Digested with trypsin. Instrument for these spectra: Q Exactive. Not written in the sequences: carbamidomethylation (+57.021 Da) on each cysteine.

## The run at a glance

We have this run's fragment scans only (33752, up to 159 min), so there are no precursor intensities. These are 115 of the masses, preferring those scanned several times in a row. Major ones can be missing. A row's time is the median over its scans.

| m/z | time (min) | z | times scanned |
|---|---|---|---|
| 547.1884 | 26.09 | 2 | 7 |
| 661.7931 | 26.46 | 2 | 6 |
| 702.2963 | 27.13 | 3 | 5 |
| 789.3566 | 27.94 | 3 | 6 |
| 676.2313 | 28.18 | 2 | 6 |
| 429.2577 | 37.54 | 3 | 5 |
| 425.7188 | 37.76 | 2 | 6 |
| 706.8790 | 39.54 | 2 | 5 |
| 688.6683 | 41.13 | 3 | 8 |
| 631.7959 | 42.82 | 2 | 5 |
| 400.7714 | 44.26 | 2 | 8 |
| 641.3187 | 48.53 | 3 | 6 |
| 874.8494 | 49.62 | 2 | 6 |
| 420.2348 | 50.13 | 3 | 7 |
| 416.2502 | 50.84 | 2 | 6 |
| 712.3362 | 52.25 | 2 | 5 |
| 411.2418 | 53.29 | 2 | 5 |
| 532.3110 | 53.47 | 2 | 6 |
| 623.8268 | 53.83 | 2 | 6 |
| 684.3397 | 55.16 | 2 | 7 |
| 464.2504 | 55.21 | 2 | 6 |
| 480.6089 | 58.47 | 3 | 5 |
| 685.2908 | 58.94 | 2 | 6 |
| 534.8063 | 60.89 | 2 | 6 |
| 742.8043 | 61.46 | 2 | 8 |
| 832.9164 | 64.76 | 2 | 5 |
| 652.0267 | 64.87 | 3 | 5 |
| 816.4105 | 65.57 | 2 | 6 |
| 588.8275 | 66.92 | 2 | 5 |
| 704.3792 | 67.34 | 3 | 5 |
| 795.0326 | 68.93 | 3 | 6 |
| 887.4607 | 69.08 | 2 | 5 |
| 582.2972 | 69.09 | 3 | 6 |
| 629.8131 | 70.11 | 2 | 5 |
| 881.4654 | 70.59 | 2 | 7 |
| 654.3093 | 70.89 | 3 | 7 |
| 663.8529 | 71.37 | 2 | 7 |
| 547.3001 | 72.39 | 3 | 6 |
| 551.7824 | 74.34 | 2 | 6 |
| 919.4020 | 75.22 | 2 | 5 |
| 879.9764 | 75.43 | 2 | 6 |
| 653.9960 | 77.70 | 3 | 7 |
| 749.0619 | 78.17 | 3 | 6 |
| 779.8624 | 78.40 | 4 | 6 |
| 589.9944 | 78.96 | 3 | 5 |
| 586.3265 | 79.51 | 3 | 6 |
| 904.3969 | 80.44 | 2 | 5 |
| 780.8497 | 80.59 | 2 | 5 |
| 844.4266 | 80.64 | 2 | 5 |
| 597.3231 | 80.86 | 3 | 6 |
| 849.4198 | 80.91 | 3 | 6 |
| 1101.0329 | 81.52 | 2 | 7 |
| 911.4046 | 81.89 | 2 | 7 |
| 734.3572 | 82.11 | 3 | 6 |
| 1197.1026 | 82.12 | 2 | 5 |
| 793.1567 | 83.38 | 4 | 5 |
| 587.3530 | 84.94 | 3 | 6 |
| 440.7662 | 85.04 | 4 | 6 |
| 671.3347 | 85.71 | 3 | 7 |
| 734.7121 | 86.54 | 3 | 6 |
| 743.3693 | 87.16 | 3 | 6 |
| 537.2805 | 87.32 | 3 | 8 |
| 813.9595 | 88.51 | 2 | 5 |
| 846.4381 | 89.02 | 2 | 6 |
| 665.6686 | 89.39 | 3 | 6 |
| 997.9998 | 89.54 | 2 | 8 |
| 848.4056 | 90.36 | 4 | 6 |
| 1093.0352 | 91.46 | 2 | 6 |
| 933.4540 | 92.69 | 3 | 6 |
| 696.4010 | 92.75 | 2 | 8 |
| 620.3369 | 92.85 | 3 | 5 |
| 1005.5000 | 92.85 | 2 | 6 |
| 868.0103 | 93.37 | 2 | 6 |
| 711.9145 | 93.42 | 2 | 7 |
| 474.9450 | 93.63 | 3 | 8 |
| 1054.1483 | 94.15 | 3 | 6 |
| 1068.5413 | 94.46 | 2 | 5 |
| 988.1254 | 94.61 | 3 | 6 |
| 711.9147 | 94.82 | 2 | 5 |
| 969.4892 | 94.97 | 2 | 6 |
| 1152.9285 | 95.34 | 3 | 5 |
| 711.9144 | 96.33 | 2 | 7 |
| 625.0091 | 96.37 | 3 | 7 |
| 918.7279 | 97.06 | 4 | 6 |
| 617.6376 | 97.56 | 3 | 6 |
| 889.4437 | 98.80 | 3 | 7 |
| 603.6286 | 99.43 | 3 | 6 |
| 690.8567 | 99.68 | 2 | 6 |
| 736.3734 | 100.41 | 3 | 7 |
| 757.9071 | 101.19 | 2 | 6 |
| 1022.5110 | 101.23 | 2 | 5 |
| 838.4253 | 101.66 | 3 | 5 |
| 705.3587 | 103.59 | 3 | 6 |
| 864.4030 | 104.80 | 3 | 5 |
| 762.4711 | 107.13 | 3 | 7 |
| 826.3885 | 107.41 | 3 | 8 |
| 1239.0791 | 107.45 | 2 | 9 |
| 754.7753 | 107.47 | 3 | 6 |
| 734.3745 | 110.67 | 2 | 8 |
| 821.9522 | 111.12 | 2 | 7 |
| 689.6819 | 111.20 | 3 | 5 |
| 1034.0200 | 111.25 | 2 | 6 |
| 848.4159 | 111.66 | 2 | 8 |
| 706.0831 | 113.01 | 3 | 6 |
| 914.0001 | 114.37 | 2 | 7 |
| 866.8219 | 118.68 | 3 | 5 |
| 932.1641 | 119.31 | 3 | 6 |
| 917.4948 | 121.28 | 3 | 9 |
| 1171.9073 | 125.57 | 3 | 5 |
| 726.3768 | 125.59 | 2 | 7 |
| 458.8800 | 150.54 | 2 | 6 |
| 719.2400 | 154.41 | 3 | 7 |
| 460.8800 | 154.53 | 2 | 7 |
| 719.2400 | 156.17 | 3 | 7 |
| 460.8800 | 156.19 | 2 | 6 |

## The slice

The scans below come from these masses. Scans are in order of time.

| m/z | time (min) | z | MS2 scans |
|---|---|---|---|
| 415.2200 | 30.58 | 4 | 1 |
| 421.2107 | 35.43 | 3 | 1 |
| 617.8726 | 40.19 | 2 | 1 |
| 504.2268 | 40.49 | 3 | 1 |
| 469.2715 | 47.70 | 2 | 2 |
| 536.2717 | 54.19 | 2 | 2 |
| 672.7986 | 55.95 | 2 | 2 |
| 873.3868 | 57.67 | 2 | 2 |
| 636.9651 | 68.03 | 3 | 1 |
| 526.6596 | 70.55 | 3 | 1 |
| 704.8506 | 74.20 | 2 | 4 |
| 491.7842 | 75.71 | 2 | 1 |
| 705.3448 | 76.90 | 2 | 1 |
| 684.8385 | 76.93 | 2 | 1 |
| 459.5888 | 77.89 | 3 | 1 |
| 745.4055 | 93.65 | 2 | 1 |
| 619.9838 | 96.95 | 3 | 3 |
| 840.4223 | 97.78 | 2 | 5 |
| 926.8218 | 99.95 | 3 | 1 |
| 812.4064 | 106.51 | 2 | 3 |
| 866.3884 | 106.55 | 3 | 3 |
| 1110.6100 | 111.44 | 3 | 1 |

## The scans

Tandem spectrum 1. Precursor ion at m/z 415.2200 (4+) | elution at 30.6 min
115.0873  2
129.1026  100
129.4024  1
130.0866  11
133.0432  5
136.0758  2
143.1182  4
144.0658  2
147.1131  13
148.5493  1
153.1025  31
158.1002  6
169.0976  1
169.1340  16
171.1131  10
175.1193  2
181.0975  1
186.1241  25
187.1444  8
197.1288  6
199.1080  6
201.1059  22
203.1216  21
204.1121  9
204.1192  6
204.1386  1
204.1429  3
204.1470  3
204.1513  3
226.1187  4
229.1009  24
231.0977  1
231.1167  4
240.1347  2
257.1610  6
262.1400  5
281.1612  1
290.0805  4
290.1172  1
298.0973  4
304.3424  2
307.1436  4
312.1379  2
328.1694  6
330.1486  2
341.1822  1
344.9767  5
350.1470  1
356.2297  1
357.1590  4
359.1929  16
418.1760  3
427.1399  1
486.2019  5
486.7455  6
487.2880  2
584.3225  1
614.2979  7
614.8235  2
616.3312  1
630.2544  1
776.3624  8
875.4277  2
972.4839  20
Peak identities:
| m/z | ion |
|---|---|
| 147.11 | y1 |
| 262.14 | y2 |
| 359.19 | y3 |
| 487.29 | y4 |
| 616.33 | y5 |
| 776.36 | y6 |
| 875.43 | y7 |
| 972.48 | y8 |
| 486.75 | y8++ |
| 614.82 | y11++ |
| 199.11 | b2 |
| 330.15 | b3 |
| 129.10 | y1-H2O |
| 130.09 | y1-NH3 |
| 341.18 | y3-H2O |
| 181.10 | b2-H2O |
| 312.14 | b3-H2O |
| 171.11 | a2 |
| 257.16 | int AGK |
| 328.17 | int PMV |
| 356.23 | int VAGK |
| 357.16 | int PVC |
| 418.18 | int CEK |
| 486.20 | int PVCE |
| 584.32 | int PMVAGK |
| 614.30 | int PVCEK |
| 133.04 | imm C(cam) |
Peptide candidates: {"TPMVAGKPVCEKPDK as its M+1 isotope": 0.90}

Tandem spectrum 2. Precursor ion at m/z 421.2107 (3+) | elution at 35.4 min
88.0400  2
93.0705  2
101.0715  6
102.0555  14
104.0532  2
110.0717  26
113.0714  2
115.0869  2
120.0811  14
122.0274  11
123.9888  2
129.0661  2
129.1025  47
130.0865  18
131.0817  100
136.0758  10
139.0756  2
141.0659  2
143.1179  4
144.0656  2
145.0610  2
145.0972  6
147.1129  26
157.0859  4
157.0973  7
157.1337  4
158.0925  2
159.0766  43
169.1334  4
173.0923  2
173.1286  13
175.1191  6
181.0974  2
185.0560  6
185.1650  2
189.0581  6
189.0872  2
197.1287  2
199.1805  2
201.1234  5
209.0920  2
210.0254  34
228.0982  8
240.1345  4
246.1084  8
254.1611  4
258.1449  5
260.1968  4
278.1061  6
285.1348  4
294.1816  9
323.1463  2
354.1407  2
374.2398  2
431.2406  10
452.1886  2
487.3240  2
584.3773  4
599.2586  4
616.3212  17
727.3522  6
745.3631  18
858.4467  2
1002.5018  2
Peak identities:
| m/z | ion |
|---|---|
| 147.11 | y1 |
| 294.18 | y2 |
| 431.24 | y3 |
| 616.32 | y5 |
| 745.36 | y6 |
| 858.45 | y7 |
| 1002.50 | y9 |
| 159.08 | b2 |
| 129.10 | y1-H2O |
| 130.09 | y1-NH3 |
| 727.35 | y6-H2O |
| 141.07 | b2-H2O |
| 131.08 | a2 |
| 145.06 | int GS |
| 145.10 | int AT-CO |
| 173.09 | int AT |
| 173.13 | int SL-CO |
| 201.12 | int SL |
| 228.10 | int TGS-H2O |
| 240.13 | int GSL-H2O |
| 246.11 | int TGS |
| 258.14 | int GSL |
| 285.13 | int HF |
| 323.15 | int GQH |
| 452.19 | int EGQH |
| 101.07 | imm Q |
| 102.06 | imm E |
| 110.07 | imm H |
| 120.08 | imm F |
Peptide candidates: {"SATGSLEGQHFK": 0.99}

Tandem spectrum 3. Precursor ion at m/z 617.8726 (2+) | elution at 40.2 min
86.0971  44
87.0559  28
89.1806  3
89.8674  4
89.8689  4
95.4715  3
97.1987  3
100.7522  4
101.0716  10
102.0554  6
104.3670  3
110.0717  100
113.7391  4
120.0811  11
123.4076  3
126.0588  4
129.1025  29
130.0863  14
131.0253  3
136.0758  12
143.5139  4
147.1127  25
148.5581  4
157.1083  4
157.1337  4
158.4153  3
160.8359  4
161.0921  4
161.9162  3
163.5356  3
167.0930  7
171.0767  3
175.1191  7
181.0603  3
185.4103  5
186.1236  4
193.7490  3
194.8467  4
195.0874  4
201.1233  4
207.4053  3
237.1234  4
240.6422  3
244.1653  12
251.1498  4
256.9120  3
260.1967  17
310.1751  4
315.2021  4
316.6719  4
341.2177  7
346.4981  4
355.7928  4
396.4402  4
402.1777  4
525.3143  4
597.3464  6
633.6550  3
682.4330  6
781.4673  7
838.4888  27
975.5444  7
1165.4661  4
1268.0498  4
Peak identities:
| m/z | ion |
|---|---|
| 147.11 | y1 |
| 260.20 | y2 |
| 525.31 | y5 |
| 597.35 | b5 |
| 781.47 | b7 |
| 838.49 | b8 |
| 975.54 | b9 |
| 129.10 | y1-H2O |
| 130.09 | y1-NH3 |
| 167.09 | int GH-CO |
| 195.09 | int GH |
| 251.15 | int HL |
| 86.10 | imm L/I |
| 87.06 | imm N |
| 110.07 | imm H |
Peptide candidates: {"RLVNNIAGHLK": 0.99}

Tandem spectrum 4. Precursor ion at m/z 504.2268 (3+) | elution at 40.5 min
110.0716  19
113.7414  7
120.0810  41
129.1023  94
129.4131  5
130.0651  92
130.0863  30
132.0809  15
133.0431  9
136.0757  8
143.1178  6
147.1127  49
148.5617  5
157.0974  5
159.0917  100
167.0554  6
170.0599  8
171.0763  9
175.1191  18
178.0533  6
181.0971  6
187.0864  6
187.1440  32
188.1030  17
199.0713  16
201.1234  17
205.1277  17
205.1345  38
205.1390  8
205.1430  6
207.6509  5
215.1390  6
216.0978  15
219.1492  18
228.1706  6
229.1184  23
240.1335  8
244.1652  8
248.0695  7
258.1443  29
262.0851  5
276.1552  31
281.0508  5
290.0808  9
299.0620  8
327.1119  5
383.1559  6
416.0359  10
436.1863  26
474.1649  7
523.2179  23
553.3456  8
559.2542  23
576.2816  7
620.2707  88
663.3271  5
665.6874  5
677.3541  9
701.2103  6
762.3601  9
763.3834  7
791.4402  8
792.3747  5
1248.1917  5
Peak identities:
| m/z | ion |
|---|---|
| 147.11 | y1 |
| 276.16 | y2 |
| 436.19 | y3 |
| 523.22 | y4 |
| 620.27 | y5 |
| 181.10 | b3++ |
| 576.28 | b5 |
| 762.36 | b6 |
| 129.10 | y1-H2O |
| 130.09 | y1-NH3 |
| 258.14 | y2-H2O |
| 559.25 | b5-NH3 |
| 474.16 | int EPSC |
| 133.04 | imm C(cam) |
| 159.09 | imm W |
Peptide candidates: {"KMTTNWEPSCEK": 0.99}

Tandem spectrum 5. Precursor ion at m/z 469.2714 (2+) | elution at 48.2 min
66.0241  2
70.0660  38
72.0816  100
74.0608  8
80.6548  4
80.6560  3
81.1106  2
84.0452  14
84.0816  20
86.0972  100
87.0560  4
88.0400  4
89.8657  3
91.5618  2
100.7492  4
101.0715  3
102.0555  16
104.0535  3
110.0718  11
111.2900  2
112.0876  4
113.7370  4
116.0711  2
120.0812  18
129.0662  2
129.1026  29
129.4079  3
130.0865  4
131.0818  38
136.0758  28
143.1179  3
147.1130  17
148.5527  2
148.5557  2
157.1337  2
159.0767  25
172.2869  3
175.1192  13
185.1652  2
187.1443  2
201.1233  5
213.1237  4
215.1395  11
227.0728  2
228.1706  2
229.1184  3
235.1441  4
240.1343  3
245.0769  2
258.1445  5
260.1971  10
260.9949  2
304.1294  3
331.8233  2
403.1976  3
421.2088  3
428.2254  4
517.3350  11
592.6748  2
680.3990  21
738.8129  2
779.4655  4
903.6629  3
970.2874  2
Peak identities:
| m/z | ion |
|---|---|
| 147.11 | y1 |
| 260.20 | y2 |
| 517.34 | y5 |
| 680.40 | y6 |
| 779.47 | y7 |
| 159.08 | b2 |
| 258.14 | b3 |
| 421.21 | b4 |
| 129.10 | y1-H2O |
| 130.09 | y1-NH3 |
| 240.13 | b3-H2O |
| 403.20 | b4-H2O |
| 131.08 | a2 |
| 201.12 | int TV |
| 72.08 | imm V |
| 74.06 | imm T |
| 84.08 | imm K-NH3 |
| 86.10 | imm L/I |
| 136.08 | imm Y |
Peptide candidates: {"SAVYGTVLK": 0.80}

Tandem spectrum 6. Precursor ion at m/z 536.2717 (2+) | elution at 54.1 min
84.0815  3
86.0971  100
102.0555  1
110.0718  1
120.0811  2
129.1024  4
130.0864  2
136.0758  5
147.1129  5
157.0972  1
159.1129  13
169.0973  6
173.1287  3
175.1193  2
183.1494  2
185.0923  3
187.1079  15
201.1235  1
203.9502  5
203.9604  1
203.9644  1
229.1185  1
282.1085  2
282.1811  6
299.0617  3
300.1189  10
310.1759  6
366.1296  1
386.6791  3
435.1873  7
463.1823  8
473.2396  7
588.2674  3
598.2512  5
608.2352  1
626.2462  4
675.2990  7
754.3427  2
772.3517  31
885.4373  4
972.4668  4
Peak identities:
| m/z | ion |
|---|---|
| 147.11 | y1 |
| 310.18 | y2 |
| 473.24 | y3 |
| 588.27 | y4 |
| 675.30 | y5 |
| 772.35 | y6 |
| 386.68 | y6++ |
| 885.44 | y7 |
| 972.47 | y8 |
| 187.11 | b2 |
| 129.10 | y1-H2O |
| 130.09 | y1-NH3 |
| 754.34 | y6-H2O |
| 169.10 | b2-H2O |
| 282.18 | b3-H2O |
| 159.11 | a2 |
| 157.10 | int PS-CO |
| 173.13 | int SL-CO |
| 185.09 | int PS |
| 201.12 | int SL |
| 282.11 | int PSD-H2O |
| 300.12 | int PSD |
| 366.13 | int SDY |
| 463.18 | int PSDY |
| 626.25 | int PSDYY |
| 84.08 | imm K-NH3 |
| 86.10 | imm L/I |
| 136.08 | imm Y |
Peptide candidates: {"VSLPSDYYK": 0.99}

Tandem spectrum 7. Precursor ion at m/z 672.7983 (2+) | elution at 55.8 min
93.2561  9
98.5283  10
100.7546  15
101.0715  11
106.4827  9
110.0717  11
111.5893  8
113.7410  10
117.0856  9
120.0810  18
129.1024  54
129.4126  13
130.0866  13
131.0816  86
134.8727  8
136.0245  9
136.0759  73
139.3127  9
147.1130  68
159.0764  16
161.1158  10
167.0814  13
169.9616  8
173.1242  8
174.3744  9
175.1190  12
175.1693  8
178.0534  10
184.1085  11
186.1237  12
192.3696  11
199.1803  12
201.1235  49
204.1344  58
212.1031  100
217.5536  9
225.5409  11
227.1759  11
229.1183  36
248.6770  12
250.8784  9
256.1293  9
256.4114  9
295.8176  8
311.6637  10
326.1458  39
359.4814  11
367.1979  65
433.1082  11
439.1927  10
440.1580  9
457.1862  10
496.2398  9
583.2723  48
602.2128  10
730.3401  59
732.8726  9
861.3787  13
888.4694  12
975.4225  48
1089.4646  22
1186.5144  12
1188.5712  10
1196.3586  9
Peak identities:
| m/z | ion |
|---|---|
| 147.11 | y1 |
| 204.13 | y2 |
| 367.20 | y3 |
| 496.24 | y4 |
| 583.27 | y5 |
| 730.34 | y6 |
| 861.38 | y7 |
| 975.42 | y8 |
| 1089.46 | y9 |
| 1186.51 | y10 |
| 159.08 | b2 |
| 256.13 | b3 |
| 129.10 | y1-H2O |
| 130.09 | y1-NH3 |
| 186.12 | y2-H2O |
| 131.08 | a2 |
| 184.11 | int PN-CO |
| 212.10 | int PN |
| 326.15 | int PNN |
| 457.19 | int PNNM |
| 120.08 | imm F |
| 136.08 | imm Y |
Peptide candidates: {"SAPNNMFSEYGK": 0.99}

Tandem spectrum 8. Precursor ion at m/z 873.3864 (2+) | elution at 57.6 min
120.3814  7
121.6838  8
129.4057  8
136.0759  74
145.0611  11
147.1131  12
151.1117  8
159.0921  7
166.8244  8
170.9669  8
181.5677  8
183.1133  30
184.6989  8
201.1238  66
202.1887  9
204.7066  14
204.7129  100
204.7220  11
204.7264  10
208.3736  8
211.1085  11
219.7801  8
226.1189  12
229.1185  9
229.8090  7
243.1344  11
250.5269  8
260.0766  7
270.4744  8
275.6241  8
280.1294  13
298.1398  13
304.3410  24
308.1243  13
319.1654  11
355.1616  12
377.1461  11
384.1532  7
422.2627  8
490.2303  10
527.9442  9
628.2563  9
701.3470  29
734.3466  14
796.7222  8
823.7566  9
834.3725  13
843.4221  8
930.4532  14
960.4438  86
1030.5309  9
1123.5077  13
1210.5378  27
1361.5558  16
Peak identities:
| m/z | ion |
|---|---|
| 147.11 | y1 |
| 734.35 | y6 |
| 960.44 | y8 |
| 1123.51 | y9 |
| 1210.54 | y10 |
| 229.12 | b2 |
| 211.11 | b2-H2O |
| 298.14 | b3-H2O |
| 355.16 | b4-H2O |
| 201.12 | a2 |
| 308.12 | int SGY |
| 628.26 | int PETGNE |
| 136.08 | imm Y |
| 159.09 | imm W |
Peptide candidates: {"EVSGYSYPETGNEWK": 0.90}

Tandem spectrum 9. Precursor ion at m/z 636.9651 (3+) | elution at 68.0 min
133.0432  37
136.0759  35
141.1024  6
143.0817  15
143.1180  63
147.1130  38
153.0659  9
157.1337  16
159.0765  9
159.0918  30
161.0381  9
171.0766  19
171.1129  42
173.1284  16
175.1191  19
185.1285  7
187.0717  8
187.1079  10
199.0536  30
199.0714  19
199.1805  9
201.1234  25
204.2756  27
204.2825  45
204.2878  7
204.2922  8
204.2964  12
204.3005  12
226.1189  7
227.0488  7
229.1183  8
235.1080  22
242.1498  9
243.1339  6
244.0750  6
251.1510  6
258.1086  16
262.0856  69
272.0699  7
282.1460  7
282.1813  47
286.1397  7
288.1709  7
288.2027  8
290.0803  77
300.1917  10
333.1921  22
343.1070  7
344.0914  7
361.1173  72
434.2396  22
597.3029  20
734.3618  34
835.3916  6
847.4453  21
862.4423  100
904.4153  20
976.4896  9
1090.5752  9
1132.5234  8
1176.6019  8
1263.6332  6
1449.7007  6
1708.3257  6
Peak identities:
| m/z | ion |
|---|---|
| 147.11 | y1 |
| 333.19 | y2 |
| 434.24 | y3 |
| 597.30 | y4 |
| 734.36 | y5 |
| 847.45 | y6 |
| 976.49 | y7 |
| 1176.60 | y9 |
| 1263.63 | y10 |
| 1449.70 | y12 |
| 290.08 | b2 |
| 361.12 | b3 |
| 272.07 | b2-H2O |
| 343.11 | b3-H2O |
| 133.04 | a1 |
| 262.09 | a2 |
| 143.12 | int AV-CO |
| 159.08 | int AD-CO |
| 171.11 | int AV |
| 173.13 | int SL-CO |
| 187.07 | int AD |
| 201.12 | int SL |
| 242.15 | int AVA |
| 243.13 | int LE |
| 251.15 | int LH |
| 286.14 | int VAD |
| 136.08 | imm Y |
| 159.09 | imm W |
Peptide candidates: {"CEAVADSSLELHYTWK": 0.99}

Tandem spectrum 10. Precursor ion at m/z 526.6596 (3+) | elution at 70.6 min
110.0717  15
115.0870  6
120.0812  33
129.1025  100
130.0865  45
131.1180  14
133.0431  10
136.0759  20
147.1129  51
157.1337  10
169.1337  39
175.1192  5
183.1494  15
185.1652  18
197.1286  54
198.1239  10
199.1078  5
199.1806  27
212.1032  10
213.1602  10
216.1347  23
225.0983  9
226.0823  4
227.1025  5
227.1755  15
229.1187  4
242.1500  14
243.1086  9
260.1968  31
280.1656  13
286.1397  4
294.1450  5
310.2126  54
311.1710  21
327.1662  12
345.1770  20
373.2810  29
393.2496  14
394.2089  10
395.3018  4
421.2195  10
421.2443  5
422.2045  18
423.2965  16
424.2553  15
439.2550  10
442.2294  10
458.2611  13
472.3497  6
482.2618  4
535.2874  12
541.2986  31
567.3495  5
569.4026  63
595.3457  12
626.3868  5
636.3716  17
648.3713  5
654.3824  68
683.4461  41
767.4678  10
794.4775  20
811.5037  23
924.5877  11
Peak identities:
| m/z | ion |
|---|---|
| 147.11 | y1 |
| 260.20 | y2 |
| 373.28 | y3 |
| 472.35 | y4 |
| 569.40 | y5 |
| 683.45 | y6 |
| 811.50 | y7 |
| 924.59 | y8 |
| 216.13 | b2 |
| 345.18 | b3 |
| 442.23 | b4 |
| 541.30 | b5 |
| 654.38 | b6 |
| 767.47 | b7 |
| 129.10 | y1-H2O |
| 130.09 | y1-NH3 |
| 794.48 | y7-NH3 |
| 198.12 | b2-H2O |
| 199.11 | b2-NH3 |
| 327.17 | b3-H2O |
| 636.37 | b6-H2O |
| 626.39 | a6 |
| 169.13 | int PV-CO |
| 185.17 | int VL-CO |
| 197.13 | int PV |
| 199.18 | int LL-CO |
| 212.10 | int NP |
| 213.16 | int VL |
| 227.10 | int EP |
| 227.18 | int LL |
| 242.15 | int LQ |
| 243.11 | int QN |
| 310.21 | int PVL |
| 311.17 | int NPV |
| 423.30 | int PVLL |
| 424.26 | int NPVL |
| 439.26 | int EPVL |
Peptide candidates: {"SKEPVLLQNPVLLK": 0.99}

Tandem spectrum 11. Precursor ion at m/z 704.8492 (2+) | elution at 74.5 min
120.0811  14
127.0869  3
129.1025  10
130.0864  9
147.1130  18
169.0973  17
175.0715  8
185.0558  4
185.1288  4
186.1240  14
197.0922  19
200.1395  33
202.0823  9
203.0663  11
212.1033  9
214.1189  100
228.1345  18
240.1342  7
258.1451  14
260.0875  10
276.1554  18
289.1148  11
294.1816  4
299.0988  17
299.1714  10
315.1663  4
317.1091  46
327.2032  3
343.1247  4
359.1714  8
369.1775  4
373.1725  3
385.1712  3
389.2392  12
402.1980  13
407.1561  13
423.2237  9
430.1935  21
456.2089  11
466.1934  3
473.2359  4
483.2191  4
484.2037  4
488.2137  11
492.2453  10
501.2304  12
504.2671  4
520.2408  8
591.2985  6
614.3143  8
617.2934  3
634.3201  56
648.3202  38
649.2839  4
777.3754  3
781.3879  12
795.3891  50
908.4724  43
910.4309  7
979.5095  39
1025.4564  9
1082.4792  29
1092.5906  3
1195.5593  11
Peak identities:
| m/z | ion |
|---|---|
| 147.11 | y1 |
| 276.16 | y2 |
| 389.24 | y3 |
| 504.27 | y4 |
| 591.30 | y5 |
| 648.32 | y6 |
| 795.39 | y7 |
| 908.47 | y8 |
| 979.51 | y9 |
| 1092.59 | y10 |
| 203.07 | b2 |
| 317.11 | b3 |
| 430.19 | b4 |
| 501.23 | b5 |
| 614.31 | b6 |
| 129.10 | y1-H2O |
| 130.09 | y1-NH3 |
| 258.15 | y2-H2O |
| 777.38 | y7-H2O |
| 185.06 | b2-H2O |
| 299.10 | b3-H2O |
| 483.22 | b5-H2O |
| 484.20 | b5-NH3 |
| 175.07 | a2 |
| 289.11 | a3 |
| 402.20 | a4 |
| 473.24 | a5 |
| 185.13 | int LA |
| 200.14 | int NL-CO |
| 202.08 | int SN |
| 228.13 | int NL |
| 260.09 | int GSD |
| 299.17 | int NLA |
| 315.17 | int SNL |
| 373.17 | int GSDI |
| 407.16 | int FGSD |
| 120.08 | imm F |
Peptide candidates: {"DSNLALFGSDIEK": 0.99}
Apparently also in the isolation window: VNLGDEFPNFEK (2+, m/z 704.84): b2 214.12, b3 327.20, y3 423.22, y5 634.32, y6 781.39, y7 910.43, y8 1025.46, y9 1082.48, y10 1195.56

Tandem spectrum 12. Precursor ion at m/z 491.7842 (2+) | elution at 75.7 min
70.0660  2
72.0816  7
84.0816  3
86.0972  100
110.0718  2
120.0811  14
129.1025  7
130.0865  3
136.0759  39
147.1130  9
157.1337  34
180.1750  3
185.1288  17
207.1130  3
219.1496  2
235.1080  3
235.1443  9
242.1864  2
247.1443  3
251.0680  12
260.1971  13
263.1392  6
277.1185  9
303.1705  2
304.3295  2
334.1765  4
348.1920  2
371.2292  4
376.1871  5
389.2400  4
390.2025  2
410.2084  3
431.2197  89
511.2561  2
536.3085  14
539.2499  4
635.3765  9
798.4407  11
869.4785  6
Peak identities:
| m/z | ion |
|---|---|
| 147.11 | y1 |
| 260.20 | y2 |
| 389.24 | y3 |
| 536.31 | y4 |
| 635.38 | y5 |
| 798.44 | y6 |
| 869.48 | y7 |
| 185.13 | b2 |
| 348.19 | b3 |
| 129.10 | y1-H2O |
| 130.09 | y1-NH3 |
| 242.19 | y2-H2O |
| 371.23 | y3-H2O |
| 157.13 | a2 |
| 207.11 | int AY-CO |
| 219.15 | int VF-CO |
| 235.11 | int AY |
| 235.14 | int YV-CO |
| 247.14 | int VF |
| 263.14 | int YV |
| 277.12 | int FE |
| 334.18 | int AYV |
| 376.19 | int VFE |
| 390.20 | int FEL |
| 410.21 | int YVF |
| 539.25 | int YVFE |
| 72.08 | imm V |
| 84.08 | imm K-NH3 |
| 86.10 | imm L/I |
| 120.08 | imm F |
| 136.08 | imm Y |
Peptide candidates: {"LAYVFELK": 0.99}

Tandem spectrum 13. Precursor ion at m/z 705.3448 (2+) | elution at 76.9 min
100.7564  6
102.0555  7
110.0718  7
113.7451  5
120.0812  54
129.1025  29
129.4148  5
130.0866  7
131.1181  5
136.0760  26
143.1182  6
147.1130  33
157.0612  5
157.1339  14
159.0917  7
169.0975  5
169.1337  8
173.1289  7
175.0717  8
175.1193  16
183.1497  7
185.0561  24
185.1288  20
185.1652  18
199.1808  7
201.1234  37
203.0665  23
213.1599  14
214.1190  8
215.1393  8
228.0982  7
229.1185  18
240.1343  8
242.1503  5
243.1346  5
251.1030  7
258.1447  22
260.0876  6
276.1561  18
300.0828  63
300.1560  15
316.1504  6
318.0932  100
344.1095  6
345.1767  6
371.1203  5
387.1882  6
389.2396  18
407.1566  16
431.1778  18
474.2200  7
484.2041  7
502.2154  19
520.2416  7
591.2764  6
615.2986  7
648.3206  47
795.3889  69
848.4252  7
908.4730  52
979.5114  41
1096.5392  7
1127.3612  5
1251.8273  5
Compared with scan 11, this peptide measures about 0.99 Da heavier. The peaks in common include scan 11's b2, y1, y2, y3, y6, y7, y8 and y9. Shifted by that mass: scan 11's b3 to 318.09, b4 to 431.18, b5 to 502.22, b6 to 615.30.
Peak identities:
| m/z | ion |
|---|---|
| 147.11 | y1 |
| 276.16 | y2 |
| 389.24 | y3 |
| 648.32 | y6 |
| 795.39 | y7 |
| 908.47 | y8 |
| 979.51 | y9 |
| 203.07 | b2 |
| 318.09 | b3 |
| 431.18 | b4 |
| 502.22 | b5 |
| 615.30 | b6 |
| 129.10 | y1-H2O |
| 130.09 | y1-NH3 |
| 258.14 | y2-H2O |
| 316.15 | y6-NH3++ |
| 185.06 | b2-H2O |
| 300.08 | b3-H2O |
| 484.20 | b5-H2O |
| 175.07 | a2 |
| 474.22 | a5 |
| 157.13 | int LA-CO |
| 185.13 | int LA |
| 201.12 | int N(+0.98)L-CO |
| 215.14 | int IE-CO |
| 229.12 | int N(+0.98)L |
| 243.13 | int IE |
| 260.09 | int GSD |
| 300.16 | int N(+0.98)LA |
| 387.19 | int SN(+0.98)LA |
| 407.16 | int FGSD |
| 102.06 | imm E |
| 120.08 | imm F |
Peptide candidates: {"DSN(+0.98)LALFGSDIEK": 0.99}

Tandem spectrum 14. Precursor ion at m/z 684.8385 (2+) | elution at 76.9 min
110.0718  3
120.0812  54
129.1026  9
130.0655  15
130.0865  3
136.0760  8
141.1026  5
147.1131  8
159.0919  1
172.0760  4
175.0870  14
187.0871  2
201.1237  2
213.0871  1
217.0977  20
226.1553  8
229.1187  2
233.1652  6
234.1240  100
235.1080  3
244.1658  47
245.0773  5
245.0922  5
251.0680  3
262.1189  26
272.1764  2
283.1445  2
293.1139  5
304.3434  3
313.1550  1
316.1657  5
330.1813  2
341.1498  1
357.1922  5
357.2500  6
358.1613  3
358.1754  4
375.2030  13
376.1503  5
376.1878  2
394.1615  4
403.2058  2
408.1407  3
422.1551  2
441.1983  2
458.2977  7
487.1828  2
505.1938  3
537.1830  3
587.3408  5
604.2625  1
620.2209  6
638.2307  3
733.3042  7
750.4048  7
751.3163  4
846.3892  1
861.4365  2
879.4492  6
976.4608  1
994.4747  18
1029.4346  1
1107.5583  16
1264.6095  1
Peak identities:
| m/z | ion |
|---|---|
| 147.11 | y1 |
| 244.17 | y2 |
| 357.25 | y3 |
| 458.30 | y4 |
| 587.34 | y5 |
| 750.40 | y6 |
| 879.45 | y7 |
| 994.47 | y8 |
| 1107.56 | y9 |
| 262.12 | b2 |
| 375.20 | b3 |
| 129.10 | y1-H2O |
| 130.09 | y1-NH3 |
| 226.16 | y2-H2O |
| 861.44 | y7-H2O |
| 976.46 | y8-H2O |
| 245.09 | b2-NH3 |
| 357.19 | b3-H2O |
| 358.18 | b3-NH3 |
| 234.12 | a2 |
| 201.12 | int LD-CO |
| 229.12 | int LD |
| 245.08 | int DE |
| 293.11 | int EY |
| 358.16 | int LDE |
| 376.15 | int YET-H2O |
| 376.19 | int FLD |
| 394.16 | int YET |
| 408.14 | int DEY |
| 422.16 | int EYE |
| 537.18 | int DEYE |
| 120.08 | imm F |
| 136.08 | imm Y |
Peptide candidates: {"NFLDEYETLPK": 0.99}

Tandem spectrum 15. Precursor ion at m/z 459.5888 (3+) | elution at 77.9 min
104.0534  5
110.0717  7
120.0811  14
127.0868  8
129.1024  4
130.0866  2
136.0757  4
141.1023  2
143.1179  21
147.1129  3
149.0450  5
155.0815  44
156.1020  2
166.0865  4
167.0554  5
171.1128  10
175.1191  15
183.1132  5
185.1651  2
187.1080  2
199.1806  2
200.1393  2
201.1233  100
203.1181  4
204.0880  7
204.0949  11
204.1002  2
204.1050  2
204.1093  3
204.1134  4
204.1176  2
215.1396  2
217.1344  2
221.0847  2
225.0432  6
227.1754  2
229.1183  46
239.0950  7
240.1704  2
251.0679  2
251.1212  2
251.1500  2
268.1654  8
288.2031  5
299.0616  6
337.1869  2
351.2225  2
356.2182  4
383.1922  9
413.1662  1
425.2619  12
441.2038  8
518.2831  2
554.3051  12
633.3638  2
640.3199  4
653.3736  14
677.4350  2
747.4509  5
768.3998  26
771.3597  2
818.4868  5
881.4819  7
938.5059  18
Peak identities:
| m/z | ion |
|---|---|
| 175.12 | y1 |
| 288.20 | y2 |
| 425.26 | y3 |
| 554.31 | y4 |
| 653.37 | y5 |
| 768.40 | y6 |
| 881.48 | y7 |
| 938.51 | y8 |
| 518.28 | y9++ |
| 229.12 | b2 |
| 201.12 | a2 |
| 127.09 | int PG-CO |
| 143.12 | int GI-CO |
| 155.08 | int PG |
| 171.11 | int GI |
| 199.18 | int LL-CO |
| 227.18 | int LL |
| 251.15 | int HL |
| 268.17 | int LPG |
| 383.19 | int PGID |
| 110.07 | imm H |
Peptide candidates: {"DLLPGIDVEHLR": 0.99}

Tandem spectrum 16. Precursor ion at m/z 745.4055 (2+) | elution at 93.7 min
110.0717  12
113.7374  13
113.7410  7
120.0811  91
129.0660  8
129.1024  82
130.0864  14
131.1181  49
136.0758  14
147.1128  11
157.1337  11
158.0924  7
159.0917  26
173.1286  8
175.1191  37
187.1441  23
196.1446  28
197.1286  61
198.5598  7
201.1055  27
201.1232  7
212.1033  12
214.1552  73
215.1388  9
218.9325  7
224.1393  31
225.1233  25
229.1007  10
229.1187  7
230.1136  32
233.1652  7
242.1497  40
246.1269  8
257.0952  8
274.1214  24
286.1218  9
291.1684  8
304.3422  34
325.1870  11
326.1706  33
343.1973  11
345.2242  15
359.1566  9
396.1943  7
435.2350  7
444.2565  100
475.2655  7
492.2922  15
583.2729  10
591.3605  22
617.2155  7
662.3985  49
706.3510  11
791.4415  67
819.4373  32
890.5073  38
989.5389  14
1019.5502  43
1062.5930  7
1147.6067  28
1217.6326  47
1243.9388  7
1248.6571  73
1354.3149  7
Peak identities:
| m/z | ion |
|---|---|
| 175.12 | y1 |
| 345.22 | y3 |
| 492.29 | y4 |
| 591.36 | y5 |
| 662.40 | y6 |
| 791.44 | y7 |
| 890.51 | y8 |
| 1019.55 | y9 |
| 1147.61 | y10 |
| 1248.66 | y11 |
| 242.15 | b2 |
| 343.20 | b3 |
| 158.09 | y1-NH3 |
| 475.27 | y4-NH3 |
| 224.14 | b2-H2O |
| 225.12 | b2-NH3 |
| 325.19 | b3-H2O |
| 326.17 | b3-NH3 |
| 583.27 | b5-NH3 |
| 214.16 | a2 |
| 187.14 | int LT-CO |
| 197.13 | int LT-H2O |
| 201.12 | int EV-CO |
| 212.10 | int TQ-H2O |
| 215.14 | int LT |
| 229.12 | int EV |
| 230.11 | int TQ |
| 359.16 | int TQE |
| 120.08 | imm F |
Peptide candidates: {"QLTQEVEAVFGLR": 0.99}

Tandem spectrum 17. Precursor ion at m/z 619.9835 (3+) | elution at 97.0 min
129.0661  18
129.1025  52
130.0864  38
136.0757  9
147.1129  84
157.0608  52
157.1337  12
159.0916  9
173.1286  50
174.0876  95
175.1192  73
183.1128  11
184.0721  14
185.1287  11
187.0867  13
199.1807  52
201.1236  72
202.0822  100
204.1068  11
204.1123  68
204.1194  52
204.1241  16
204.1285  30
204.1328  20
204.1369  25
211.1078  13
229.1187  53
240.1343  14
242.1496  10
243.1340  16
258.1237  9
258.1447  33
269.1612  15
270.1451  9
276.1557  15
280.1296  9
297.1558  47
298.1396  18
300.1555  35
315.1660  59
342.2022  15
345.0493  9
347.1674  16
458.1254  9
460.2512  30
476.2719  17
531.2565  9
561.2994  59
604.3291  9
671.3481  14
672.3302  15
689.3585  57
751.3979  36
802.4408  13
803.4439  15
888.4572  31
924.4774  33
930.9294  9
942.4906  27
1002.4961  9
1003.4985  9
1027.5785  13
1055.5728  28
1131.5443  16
Peak identities:
| m/z | ion |
|---|---|
| 147.11 | y1 |
| 276.16 | y2 |
| 476.27 | y4 |
| 604.33 | y5 |
| 751.40 | y6 |
| 888.46 | y7 |
| 1002.50 | y8 |
| 1131.54 | y9 |
| 202.08 | b2 |
| 315.17 | b3 |
| 129.10 | y1-H2O |
| 130.09 | y1-NH3 |
| 258.14 | y2-H2O |
| 184.07 | b2-H2O |
| 297.16 | b3-H2O |
| 298.14 | b3-NH3 |
| 174.09 | a2 |
| 300.16 | int LDA |
| 342.20 | int LLD |
| 1003.50 | y8 iso1 |
Peptide candidates: {"NSLLDALENHFQSLEK": 0.99}

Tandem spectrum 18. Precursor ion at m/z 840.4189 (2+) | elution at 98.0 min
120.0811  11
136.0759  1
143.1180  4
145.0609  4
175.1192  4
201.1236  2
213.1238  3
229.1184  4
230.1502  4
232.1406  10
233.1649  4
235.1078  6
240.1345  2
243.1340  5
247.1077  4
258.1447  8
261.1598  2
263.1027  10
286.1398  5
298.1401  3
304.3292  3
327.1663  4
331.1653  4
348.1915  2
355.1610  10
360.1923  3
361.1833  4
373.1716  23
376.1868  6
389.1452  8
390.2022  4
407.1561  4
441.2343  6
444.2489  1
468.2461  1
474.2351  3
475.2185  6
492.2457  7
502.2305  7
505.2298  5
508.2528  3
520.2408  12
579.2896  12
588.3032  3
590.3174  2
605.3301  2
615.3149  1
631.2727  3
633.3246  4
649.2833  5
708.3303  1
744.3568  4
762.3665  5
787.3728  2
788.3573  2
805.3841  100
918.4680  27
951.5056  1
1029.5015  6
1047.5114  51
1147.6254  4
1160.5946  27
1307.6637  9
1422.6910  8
Peak identities:
| m/z | ion |
|---|---|
| 175.12 | y1 |
| 232.14 | y2 |
| 361.18 | y3 |
| 508.25 | y4 |
| 579.29 | y5 |
| 708.33 | y6 |
| 805.38 | y7 |
| 918.47 | y8 |
| 1047.51 | y9 |
| 1160.59 | y10 |
| 1307.66 | y11 |
| 1422.69 | y12 |
| 145.06 | b2 |
| 258.14 | b3 |
| 373.17 | b4 |
| 520.24 | b5 |
| 633.32 | b6 |
| 762.37 | b7 |
| 787.37 | y7-H2O |
| 788.36 | y7-NH3 |
| 1029.50 | y9-H2O |
| 240.13 | b3-H2O |
| 355.16 | b4-H2O |
| 502.23 | b5-H2O |
| 615.31 | b6-H2O |
| 744.36 | b7-H2O |
| 230.15 | a3 |
| 492.25 | a5 |
| 605.33 | a6 |
| 201.12 | int ID-CO |
| 229.12 | int ID |
| 233.16 | int FI-CO |
| 235.11 | int DF-CO |
| 243.13 | int IE |
| 261.16 | int FI |
| 263.10 | int DF |
| 286.14 | int GID |
| 298.14 | int PEA |
| 376.19 | int IDF |
| 390.20 | int FIE |
| 505.23 | int DFIE |
| 631.27 | int PEAFEG |
| 120.08 | imm F |
Peptide candidates: {"SGIDFIEIPEAFEGR": 0.99}

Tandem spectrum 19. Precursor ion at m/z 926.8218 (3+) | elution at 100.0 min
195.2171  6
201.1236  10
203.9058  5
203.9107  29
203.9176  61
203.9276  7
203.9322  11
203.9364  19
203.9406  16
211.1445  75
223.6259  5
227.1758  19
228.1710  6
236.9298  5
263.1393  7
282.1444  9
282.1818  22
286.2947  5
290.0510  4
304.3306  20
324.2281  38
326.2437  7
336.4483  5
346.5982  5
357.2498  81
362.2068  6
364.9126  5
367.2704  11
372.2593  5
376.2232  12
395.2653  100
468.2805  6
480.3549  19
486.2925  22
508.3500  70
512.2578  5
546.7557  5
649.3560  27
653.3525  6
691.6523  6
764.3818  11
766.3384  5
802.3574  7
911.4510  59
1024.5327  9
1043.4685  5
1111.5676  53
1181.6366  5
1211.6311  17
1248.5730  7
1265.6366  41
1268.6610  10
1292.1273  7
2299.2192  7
Peak identities:
| m/z | ion |
|---|---|
| 357.25 | y3 |
| 486.29 | y4 |
| 649.36 | y5 |
| 764.38 | y6 |
| 911.45 | y7 |
| 1024.53 | y8 |
| 1111.57 | y9 |
| 211.14 | b2 |
| 324.23 | b3 |
| 395.27 | b4 |
| 508.35 | b5 |
| 468.28 | y4-H2O |
| 367.27 | a4 |
| 480.35 | a5 |
| 201.12 | int SI |
| 227.18 | int LI |
| 282.18 | int AIP |
Peptide candidates: {"PLIAIPTTAGTGSETTGVSIFDYEPLK": 0.90}

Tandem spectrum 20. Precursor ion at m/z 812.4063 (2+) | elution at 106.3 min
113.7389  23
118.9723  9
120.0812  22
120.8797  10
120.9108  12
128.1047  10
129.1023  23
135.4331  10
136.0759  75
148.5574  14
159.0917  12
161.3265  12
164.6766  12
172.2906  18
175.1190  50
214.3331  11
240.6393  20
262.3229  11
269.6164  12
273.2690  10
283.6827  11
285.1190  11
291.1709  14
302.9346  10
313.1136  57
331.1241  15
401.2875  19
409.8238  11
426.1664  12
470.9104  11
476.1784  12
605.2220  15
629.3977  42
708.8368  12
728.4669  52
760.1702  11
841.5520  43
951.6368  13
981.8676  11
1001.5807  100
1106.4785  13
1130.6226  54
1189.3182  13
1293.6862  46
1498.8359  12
Peak identities:
| m/z | ion |
|---|---|
| 175.12 | y1 |
| 401.29 | y3 |
| 629.40 | y5 |
| 728.47 | y6 |
| 841.55 | y7 |
| 1001.58 | y8 |
| 1130.62 | y9 |
| 1293.69 | y10 |
| 331.12 | b4 |
| 313.11 | b4-H2O |
| 476.18 | b5-H2O |
| 605.22 | b6-H2O |
| 136.08 | imm Y |
Peptide candidates: {"DGGTYECLVEVLLR": 0.99}

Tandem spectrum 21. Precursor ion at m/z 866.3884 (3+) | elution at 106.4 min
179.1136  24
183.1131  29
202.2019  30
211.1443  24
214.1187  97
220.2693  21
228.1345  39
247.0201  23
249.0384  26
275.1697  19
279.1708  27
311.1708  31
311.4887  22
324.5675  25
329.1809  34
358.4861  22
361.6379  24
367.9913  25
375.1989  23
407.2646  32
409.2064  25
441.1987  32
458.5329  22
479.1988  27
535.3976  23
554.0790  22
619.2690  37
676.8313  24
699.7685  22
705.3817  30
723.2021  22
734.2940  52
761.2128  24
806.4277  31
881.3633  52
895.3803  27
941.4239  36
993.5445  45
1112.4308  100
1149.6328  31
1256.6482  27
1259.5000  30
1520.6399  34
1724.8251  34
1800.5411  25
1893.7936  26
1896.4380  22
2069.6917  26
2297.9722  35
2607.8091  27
Peak identities:
| m/z | ion |
|---|---|
| 375.20 | y4 |
| 619.27 | y6 |
| 734.29 | y7 |
| 881.36 | y8 |
| 1112.43 | y10 |
| 1259.50 | y11 |
| 228.13 | b2 |
| 941.42 | b9 |
| 441.20 | int PEDV |
Peptide candidates: {"LNGTDPEDVIVNAFACFDEDGNGK": 0.90}

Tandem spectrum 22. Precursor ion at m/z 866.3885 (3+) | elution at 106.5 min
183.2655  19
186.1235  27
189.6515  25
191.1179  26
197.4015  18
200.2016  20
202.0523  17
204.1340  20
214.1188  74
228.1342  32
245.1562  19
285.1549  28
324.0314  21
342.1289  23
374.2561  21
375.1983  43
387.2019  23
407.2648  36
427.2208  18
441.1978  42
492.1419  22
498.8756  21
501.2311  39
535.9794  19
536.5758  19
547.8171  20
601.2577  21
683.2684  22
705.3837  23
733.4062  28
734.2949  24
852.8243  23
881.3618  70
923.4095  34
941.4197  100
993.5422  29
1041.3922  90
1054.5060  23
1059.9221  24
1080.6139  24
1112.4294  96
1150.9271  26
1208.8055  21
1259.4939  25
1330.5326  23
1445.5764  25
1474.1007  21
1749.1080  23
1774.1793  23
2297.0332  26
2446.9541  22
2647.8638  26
The same precursor as scan 21 and at about the same time. Recurring here: that scan's b2, b9, y4, y7, y8, y10 and y11.
Peak identities:
| m/z | ion |
|---|---|
| 204.13 | y2 |
| 375.20 | y4 |
| 734.29 | y7 |
| 881.36 | y8 |
| 1041.39 | y9 |
| 1112.43 | y10 |
| 1259.49 | y11 |
| 1330.53 | y12 |
| 228.13 | b2 |
| 285.15 | b3 |
| 501.23 | b5 |
| 941.42 | b9 |
| 1054.51 | b10 |
| 186.12 | y2-H2O |
| 601.26 | y6-H2O |
| 923.41 | b9-H2O |
| 214.12 | int VN |
| 342.13 | int DPE |
| 441.20 | int PEDV |
Peptide candidates: {"LNGTDPEDVIVNAFACFDEDGNGK": 0.99}

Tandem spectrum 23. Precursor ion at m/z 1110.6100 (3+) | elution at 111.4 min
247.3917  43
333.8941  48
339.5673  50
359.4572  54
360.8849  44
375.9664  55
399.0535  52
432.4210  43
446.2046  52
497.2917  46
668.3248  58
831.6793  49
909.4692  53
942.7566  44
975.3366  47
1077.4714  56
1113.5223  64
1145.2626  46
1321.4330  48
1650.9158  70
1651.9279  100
Peak identities: no assignments
Peptide candidates: no confident match

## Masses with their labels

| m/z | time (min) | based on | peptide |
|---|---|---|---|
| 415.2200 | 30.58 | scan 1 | TPMVAGKPVCEKPDK as its M+1 isotope |
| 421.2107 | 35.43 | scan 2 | SATGSLEGQHFK |
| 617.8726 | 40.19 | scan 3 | RLVNNIAGHLK |
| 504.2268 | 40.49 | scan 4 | KMTTNWEPSCEK |
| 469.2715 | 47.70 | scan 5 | SAVYGTVLK (uncertain) |
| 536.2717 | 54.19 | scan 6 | VSLPSDYYK |
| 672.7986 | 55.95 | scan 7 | SAPNNMFSEYGK |
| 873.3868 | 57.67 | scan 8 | EVSGYSYPETGNEWK |
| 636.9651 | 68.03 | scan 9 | CEAVADSSLELHYTWK |
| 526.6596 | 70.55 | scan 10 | SKEPVLLQNPVLLK |
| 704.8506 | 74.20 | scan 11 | DSNLALFGSDIEK |
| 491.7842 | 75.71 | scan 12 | LAYVFELK |
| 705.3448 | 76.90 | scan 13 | DSN(+0.98)LALFGSDIEK |
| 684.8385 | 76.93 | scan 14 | NFLDEYETLPK |
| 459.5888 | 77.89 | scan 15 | DLLPGIDVEHLR |
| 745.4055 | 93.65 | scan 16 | QLTQEVEAVFGLR |
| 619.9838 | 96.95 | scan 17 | NSLLDALENHFQSLEK |
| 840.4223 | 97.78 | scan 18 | SGIDFIEIPEAFEGR |
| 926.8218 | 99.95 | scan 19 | PLIAIPTTAGTGSETTGVSIFDYEPLK |
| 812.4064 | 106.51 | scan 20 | DGGTYECLVEVLLR |
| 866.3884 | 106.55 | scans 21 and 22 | LNGTDPEDVIVNAFACFDEDGNGK |
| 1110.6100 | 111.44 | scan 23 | no label |